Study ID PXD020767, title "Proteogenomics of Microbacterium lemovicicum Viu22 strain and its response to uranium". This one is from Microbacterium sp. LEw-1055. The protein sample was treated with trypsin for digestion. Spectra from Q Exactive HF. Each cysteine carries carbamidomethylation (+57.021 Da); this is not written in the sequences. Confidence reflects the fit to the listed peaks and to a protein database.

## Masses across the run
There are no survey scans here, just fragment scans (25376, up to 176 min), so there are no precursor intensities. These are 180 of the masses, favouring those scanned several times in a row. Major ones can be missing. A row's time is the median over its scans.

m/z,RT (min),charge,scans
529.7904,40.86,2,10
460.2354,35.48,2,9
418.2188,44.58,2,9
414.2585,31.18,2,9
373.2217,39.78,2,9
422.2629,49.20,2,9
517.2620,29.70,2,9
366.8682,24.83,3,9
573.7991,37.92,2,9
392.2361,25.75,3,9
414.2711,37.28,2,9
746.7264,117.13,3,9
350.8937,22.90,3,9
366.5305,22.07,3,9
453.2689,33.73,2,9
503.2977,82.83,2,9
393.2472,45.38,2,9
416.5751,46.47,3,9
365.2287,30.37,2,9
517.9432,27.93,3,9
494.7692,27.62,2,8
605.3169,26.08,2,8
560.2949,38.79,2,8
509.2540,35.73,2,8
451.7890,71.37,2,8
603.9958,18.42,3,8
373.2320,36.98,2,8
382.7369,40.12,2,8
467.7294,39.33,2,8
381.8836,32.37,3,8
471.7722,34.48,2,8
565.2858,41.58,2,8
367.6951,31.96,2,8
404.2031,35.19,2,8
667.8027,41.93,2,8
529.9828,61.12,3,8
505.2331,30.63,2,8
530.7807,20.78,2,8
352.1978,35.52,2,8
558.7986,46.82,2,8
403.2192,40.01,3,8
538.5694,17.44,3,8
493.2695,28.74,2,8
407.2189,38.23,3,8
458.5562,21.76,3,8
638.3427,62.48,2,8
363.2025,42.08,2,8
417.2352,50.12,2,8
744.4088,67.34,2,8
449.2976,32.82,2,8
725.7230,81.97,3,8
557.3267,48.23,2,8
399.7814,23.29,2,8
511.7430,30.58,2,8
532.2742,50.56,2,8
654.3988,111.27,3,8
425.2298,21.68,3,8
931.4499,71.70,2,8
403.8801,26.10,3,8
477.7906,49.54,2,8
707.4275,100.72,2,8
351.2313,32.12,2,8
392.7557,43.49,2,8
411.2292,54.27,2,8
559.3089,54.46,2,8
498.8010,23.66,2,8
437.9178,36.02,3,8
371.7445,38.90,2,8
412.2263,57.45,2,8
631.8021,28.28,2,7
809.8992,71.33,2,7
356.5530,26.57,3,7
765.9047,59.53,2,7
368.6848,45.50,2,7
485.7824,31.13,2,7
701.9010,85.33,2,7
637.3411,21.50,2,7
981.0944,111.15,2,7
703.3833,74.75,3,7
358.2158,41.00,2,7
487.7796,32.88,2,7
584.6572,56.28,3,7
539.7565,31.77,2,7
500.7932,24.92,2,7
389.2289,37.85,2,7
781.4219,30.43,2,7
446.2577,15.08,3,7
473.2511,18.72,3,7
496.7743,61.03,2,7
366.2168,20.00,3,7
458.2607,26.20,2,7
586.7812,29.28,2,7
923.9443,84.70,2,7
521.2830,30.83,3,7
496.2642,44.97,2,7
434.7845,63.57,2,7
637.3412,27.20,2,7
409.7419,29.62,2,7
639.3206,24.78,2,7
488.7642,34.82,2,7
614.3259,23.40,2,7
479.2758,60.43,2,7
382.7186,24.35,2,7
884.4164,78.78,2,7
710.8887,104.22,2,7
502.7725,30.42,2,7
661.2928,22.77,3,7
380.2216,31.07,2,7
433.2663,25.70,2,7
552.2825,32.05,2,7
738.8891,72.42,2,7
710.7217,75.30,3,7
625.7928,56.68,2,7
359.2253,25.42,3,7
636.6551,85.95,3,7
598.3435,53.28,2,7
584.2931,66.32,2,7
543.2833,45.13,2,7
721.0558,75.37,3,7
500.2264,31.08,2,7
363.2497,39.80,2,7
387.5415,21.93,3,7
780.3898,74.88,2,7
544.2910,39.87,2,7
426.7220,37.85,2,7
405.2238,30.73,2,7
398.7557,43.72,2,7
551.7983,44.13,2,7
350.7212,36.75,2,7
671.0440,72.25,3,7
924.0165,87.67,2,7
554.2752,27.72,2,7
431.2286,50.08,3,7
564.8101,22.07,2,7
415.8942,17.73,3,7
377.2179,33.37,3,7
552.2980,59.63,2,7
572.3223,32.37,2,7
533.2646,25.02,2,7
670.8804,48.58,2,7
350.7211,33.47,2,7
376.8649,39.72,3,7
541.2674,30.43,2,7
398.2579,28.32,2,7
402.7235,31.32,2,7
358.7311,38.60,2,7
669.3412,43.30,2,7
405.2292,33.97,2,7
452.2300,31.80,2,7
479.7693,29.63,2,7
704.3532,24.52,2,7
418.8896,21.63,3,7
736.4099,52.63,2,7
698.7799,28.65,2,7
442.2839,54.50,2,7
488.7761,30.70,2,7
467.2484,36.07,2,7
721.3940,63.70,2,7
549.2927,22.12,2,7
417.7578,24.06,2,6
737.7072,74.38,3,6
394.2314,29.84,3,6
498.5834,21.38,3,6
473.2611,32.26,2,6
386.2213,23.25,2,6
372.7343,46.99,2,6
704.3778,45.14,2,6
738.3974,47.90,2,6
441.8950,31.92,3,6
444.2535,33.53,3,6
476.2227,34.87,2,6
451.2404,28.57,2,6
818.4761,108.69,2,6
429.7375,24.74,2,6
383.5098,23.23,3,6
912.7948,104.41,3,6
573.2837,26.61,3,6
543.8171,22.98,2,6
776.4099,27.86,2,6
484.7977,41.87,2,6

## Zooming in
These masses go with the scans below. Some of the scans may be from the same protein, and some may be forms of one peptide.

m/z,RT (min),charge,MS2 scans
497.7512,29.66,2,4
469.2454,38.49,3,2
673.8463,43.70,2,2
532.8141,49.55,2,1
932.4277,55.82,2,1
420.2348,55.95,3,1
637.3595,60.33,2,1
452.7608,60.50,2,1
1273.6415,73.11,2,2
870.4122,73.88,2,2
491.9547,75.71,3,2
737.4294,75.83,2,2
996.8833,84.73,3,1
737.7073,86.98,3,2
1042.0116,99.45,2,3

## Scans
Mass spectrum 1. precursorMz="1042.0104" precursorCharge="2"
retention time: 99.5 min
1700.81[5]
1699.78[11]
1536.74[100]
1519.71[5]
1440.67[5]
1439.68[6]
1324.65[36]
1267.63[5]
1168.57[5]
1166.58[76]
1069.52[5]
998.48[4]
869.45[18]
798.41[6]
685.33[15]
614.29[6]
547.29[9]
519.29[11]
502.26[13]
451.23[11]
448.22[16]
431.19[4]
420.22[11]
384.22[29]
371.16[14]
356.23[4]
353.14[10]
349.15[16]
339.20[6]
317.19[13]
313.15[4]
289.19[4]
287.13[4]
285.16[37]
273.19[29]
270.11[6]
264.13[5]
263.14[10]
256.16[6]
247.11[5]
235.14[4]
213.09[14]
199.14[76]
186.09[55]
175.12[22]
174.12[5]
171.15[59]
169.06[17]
Candidates: {"VVGQYPDGTPAEALAYFER": "high, 99%"}
Peaks accounted for:
a2+ 171.15
y1+ 175.12
int(GQ) 186.09
b2+ 199.14
int(PD) 213.09
b3+ 256.16
int(PDG) 270.11
int(VGQ) 285.16
y2-NH3+ 287.13
int(GQY) 349.15
a4+ 356.23
int(PDGT) 371.16
b4+ 384.22
int(VGQY) 448.22
y3+ 451.23
a5+ 519.29
b5+ 547.29
y4+ 614.29
y5+ 685.33
y6+ 798.41
y7+ 869.45
y9+ 1069.52
y10+ 1166.58
y11+ 1267.63
y12+ 1324.65
y13+ 1439.68
y14-NH3+ 1519.71
y14+ 1536.74
y15+ 1699.78

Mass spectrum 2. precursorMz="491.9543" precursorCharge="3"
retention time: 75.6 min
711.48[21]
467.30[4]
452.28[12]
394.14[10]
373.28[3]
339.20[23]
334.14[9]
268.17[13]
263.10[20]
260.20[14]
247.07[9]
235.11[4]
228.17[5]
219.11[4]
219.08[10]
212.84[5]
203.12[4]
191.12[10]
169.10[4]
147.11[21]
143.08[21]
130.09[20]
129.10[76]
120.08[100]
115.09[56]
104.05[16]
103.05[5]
Candidates: {"AAFDMVKPAVAIIK": "fairly high, 90%"}
Peaks accounted for:
immonium M 104.05
a2+ 115.09
immonium F 120.08
y1-H2O+ 129.10
y1-NH3+ 130.09
b2+ 143.08
y1+ 147.11
int(PA) 169.10
int(AF-CO) 191.12
int(DM-CO) 219.08
int(AF) 219.11
int(VK) 228.17
int(FD-CO) 235.11
int(DM) 247.07
y2+ 260.20
int(FD) 263.10
int(PAV) 268.17
int(AFD) 334.14
int(PAVA) 339.20
y3+ 373.28
int(FDM) 394.14
int(PAVAI) 452.28
y7+ 711.48

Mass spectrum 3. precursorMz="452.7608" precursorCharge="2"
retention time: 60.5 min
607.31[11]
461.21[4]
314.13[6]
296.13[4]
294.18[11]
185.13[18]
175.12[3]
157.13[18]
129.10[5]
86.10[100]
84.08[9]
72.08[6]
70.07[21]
Candidates: {"LAIPSEFK": "fairly high, 90%"}
Peaks accounted for:
immonium P 70.07
immonium K-NH3 84.08
immonium L/I 86.10
y1-H2O+ 129.10
a2+ 157.13
b2+ 185.13
y2+ 294.18
int(PSE-H2O) 296.13
int(PSE) 314.13
int(PSEF) 461.21
y5+ 607.31

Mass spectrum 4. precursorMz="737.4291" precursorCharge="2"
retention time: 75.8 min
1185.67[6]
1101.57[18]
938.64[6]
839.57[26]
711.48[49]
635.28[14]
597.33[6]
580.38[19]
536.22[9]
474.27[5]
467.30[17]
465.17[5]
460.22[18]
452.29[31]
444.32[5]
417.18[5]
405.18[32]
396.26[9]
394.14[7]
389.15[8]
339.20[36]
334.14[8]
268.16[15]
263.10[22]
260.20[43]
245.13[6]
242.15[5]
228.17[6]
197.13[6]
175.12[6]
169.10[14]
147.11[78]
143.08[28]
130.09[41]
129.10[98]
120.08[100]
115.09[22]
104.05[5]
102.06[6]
Same neutral mass as scan 2, in a different charge state and at about the same time. Shared peaks include scan 2's b2+, y1+, y2+ and y7+.
Candidates: {"AAFDMVKPAVAIIK": "high, 99%"}
Peaks accounted for:
immonium M 104.05
a2+ 115.09
immonium F 120.08
y1-H2O+ 129.10
y1-NH3+ 130.09
b2+ 143.08
y1+ 147.11
int(PA) 169.10
int(VK) 228.17
int(AVA) 242.15
y2+ 260.20
int(FD) 263.10
int(PAV) 268.16
int(AFD) 334.14
int(PAVA) 339.20
int(FDM) 394.14
int(VKPA) 396.26
b4+ 405.18
y4+ 444.32
int(PAVAI) 452.29
b5+ 536.22
b6+ 635.28
y7+ 711.48
y8+ 839.57
y9+ 938.64
b11+ 1101.57

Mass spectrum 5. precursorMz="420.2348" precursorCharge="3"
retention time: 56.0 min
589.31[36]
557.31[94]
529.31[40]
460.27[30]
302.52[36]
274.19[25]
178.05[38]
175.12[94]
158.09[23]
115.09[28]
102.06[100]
Candidates: {"RLASELEWVR": "high, 99%"}
Peaks accounted for:
immonium E 102.06
y1-NH3+ 158.09
y1+ 175.12
y2+ 274.19
y3+ 460.27
a5+ 529.31
b5+ 557.31
y4+ 589.31

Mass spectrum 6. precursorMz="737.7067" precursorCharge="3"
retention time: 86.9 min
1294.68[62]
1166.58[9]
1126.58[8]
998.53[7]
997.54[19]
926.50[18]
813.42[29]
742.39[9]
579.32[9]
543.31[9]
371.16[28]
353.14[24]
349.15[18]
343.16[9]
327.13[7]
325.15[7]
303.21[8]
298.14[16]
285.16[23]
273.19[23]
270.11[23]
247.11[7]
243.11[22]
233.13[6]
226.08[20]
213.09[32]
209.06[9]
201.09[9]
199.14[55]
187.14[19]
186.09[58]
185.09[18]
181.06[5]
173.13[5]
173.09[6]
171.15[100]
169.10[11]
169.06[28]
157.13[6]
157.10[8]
Against scan 1, the neutral mass is about 128.09 Da heavier. Recurring here: that scan's b2+. Moved by the same mass: scan 1's y1+ to 303.21 (y2+ here), y3+ to 579.32 (y4+ here), y4+ to 742.39 (y5+ here), y5+ to 813.42 (y6+ here), y6+ to 926.50 (y7+ here).
Candidates: {"VVGQYPDGTPAEALAYFERK": "fairly high, 90%"}
Peaks accounted for:
int(VG) 157.10
int(PA) 169.10
a2+ 171.15
int(AE-CO) 173.09
int(PD-CO) 185.09
int(GQ) 186.09
b2+ 199.14
int(AE) 201.09
int(PD) 213.09
int(PDG) 270.11
int(VGQ) 285.16
int(PAE) 298.14
y2+ 303.21
int(GQY) 349.15
int(PDGT) 371.16
y4+ 579.32
y5+ 742.39
y6+ 813.42
y7+ 926.50
y8+ 997.54
y9+ 1126.58
y11+ 1294.68

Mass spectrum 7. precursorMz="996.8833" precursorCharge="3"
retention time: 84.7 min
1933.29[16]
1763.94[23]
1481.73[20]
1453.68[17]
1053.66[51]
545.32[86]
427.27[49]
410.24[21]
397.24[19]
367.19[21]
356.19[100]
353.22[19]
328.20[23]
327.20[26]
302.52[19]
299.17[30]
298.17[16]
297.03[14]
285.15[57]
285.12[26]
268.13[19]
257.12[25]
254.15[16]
Candidates: {"VAQGVPVTVLYVGHGDDEVPIGKLPSTIK": "low, 60%"}
Peaks accounted for:
int(GVP) 254.15
int(AQG) 257.12
int(QGV) 285.15
b3+ 299.17
a4+ 328.20
int(GVPV) 353.22
b4+ 356.19
int(VPVT) 397.24
y5+ 545.32
y10+ 1053.66

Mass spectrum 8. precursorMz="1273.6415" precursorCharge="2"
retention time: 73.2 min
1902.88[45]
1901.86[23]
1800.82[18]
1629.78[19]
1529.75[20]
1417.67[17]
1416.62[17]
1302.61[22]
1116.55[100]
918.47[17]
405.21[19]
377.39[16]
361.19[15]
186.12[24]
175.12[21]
Candidates: {"GKVFNVTGDVLNGEPGETVEVTER": "fairly high, 90%"}
Peaks accounted for:
y1+ 175.12
b2+ 186.12
int(VFN) 361.19
y3+ 405.21
b9+ 918.47
y10+ 1116.55
y12+ 1302.61
y14+ 1529.75

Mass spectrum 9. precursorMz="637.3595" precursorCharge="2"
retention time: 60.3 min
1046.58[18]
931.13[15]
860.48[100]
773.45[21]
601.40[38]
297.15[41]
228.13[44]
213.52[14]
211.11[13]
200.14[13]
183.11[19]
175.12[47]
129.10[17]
Candidates: {"INSVSGDITVLR": "fairly high, 90%"}
Peaks accounted for:
y1+ 175.12
a2+ 200.14
b2-NH3+ 211.11
b2+ 228.13
b3-H2O+ 297.15
y5+ 601.40
y7+ 773.45
y8+ 860.48
y10+ 1046.58

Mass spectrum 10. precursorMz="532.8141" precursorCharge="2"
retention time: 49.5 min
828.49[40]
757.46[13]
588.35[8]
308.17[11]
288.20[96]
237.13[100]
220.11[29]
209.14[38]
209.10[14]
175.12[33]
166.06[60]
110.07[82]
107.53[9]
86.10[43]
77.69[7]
Candidates: {"VHAGLLADLR": "fairly high, 90%"}
Peaks accounted for:
immonium L/I 86.10
immonium H 110.07
y1+ 175.12
int(HA) 209.10
a2+ 209.14
b2+ 237.13
y2+ 288.20
b3+ 308.17
y7+ 757.46
y8+ 828.49

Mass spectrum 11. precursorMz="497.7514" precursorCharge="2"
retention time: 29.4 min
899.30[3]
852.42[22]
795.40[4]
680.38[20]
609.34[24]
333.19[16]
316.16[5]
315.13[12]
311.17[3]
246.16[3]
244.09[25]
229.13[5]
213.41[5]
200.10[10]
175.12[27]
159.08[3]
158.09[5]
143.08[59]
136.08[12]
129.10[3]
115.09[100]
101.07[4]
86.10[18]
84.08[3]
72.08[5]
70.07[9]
Candidates: {"AAGDALYSAR": "high, 99%"}
Peaks accounted for:
immonium L/I 86.10
a2+ 115.09
immonium Y 136.08
b2+ 143.08
y1-NH3+ 158.09
int(SA) 159.08
y1+ 175.12
b3+ 200.10
y2-NH3+ 229.13
int(AGD) 244.09
y2+ 246.16
b4+ 315.13
y3-NH3+ 316.16
y3+ 333.19
y5+ 609.34
y6+ 680.38
y7+ 795.40
y8+ 852.42

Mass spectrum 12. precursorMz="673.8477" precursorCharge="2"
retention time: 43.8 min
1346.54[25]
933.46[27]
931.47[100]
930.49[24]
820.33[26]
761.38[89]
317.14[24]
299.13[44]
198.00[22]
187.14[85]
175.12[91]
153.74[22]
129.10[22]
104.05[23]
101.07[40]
Candidates: {"GSATVGIGMGQVNR": "fairly high, 90%"}
Peaks accounted for:
immonium Q 101.07
immonium M 104.05
y1+ 175.12
b4-H2O+ 299.13
b4+ 317.14
y7+ 761.38
y9+ 931.47

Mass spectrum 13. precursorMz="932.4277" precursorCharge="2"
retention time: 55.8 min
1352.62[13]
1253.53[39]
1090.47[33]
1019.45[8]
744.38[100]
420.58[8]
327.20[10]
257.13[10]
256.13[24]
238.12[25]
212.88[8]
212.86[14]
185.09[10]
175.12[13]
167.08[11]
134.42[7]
Candidates: {"AANPSAVYACDPVMGNAR": "fairly high, 90%"}
Peaks accounted for:
int(PS-H2O) 167.08
y1+ 175.12
int(PS) 185.09
int(PSA-H2O) 238.12
int(PSA) 256.13
b3+ 257.13
y7+ 744.38
y9+ 1019.45
y10+ 1090.47
y11+ 1253.53
y12+ 1352.62

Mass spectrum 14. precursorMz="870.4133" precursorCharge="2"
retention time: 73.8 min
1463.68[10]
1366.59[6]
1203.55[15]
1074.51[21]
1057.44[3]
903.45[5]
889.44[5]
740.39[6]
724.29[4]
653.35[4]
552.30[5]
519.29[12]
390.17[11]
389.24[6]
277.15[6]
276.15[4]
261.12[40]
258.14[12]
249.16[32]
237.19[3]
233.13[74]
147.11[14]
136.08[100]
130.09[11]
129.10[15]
Candidates: {"LYPYEGNYSTYLEK": "high, 99%"}
Peaks accounted for:
y1-H2O+ 129.10
y1-NH3+ 130.09
immonium Y 136.08
y1+ 147.11
int(YP-CO) 233.13
a2+ 249.16
y2-H2O+ 258.14
int(YP) 261.12
y2+ 276.15
b2+ 277.15
y3+ 389.24
int(PYE) 390.17
y4+ 552.30
y5+ 653.35
int(PYEGNY) 724.29
y6+ 740.39
y7+ 903.45
y9+ 1074.51
y10+ 1203.55
y11+ 1366.59
y12+ 1463.68

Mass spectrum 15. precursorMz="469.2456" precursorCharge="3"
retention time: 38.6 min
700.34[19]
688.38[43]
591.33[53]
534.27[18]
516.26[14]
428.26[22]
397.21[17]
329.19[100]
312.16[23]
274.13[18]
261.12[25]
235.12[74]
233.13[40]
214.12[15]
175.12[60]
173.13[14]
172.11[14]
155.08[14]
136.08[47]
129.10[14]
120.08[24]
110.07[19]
Candidates: {"HPGIEPSPYVPGR": "high, 99%"}
Peaks accounted for:
immonium H 110.07
immonium Y 136.08
int(PG) 155.08
y1+ 175.12
int(PY-CO) 233.13
b2+ 235.12
int(PY) 261.12
b3-H2O+ 274.13
y3-NH3+ 312.16
y3+ 329.19
int(PGIE) 397.21
y4+ 428.26
b5-H2O+ 516.26
b5+ 534.27
y5+ 591.33
y6+ 688.38
b7-H2O+ 700.34

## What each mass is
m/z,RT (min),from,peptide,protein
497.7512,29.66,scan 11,AAGDALYSAR,ATPase (A0A147F626)
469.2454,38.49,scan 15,HPGIEPSPYVPGR,-
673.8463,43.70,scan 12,GSATVGIGMGQVNR,purH
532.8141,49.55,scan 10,VHAGLLADLR,purH
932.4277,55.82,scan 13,AANPSAVYACDPVMGNAR,-
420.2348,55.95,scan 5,RLASELEWVR,-
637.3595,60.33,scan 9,INSVSGDITVLR,-
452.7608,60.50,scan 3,LAIPSEFK,-
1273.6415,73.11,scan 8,GKVFNVTGDVLNGEPGETVEVTER,-
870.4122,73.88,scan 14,LYPYEGNYSTYLEK,ettA
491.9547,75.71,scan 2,AAFDMVKPAVAIIK,purH
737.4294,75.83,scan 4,AAFDMVKPAVAIIK,purH
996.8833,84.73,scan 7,VAQGVPVTVLYVGHGDDEVPIGKLPSTIK (uncertain),-
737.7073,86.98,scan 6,VVGQYPDGTPAEALAYFERK,ATPase (A0A147F626)
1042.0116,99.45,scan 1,VVGQYPDGTPAEALAYFER,ATPase (A0A147F626)

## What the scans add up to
- Scans 1, 6 and 11: 3 peptides of ATPase (RSA3_12130, A0A147F626, Microbacterium testaceum). These scans cover residues 9-28 and 242-251 of its 393 residues.
- Scans 2, 4, 10 and 12: 3 peptides of Bifunctional purine biosynthesis protein PurH (purH, A0A4Y3QIF2, Microbacterium testaceum). These scans cover residues 87-96, 277-290 and 447-460 of its 536 residues.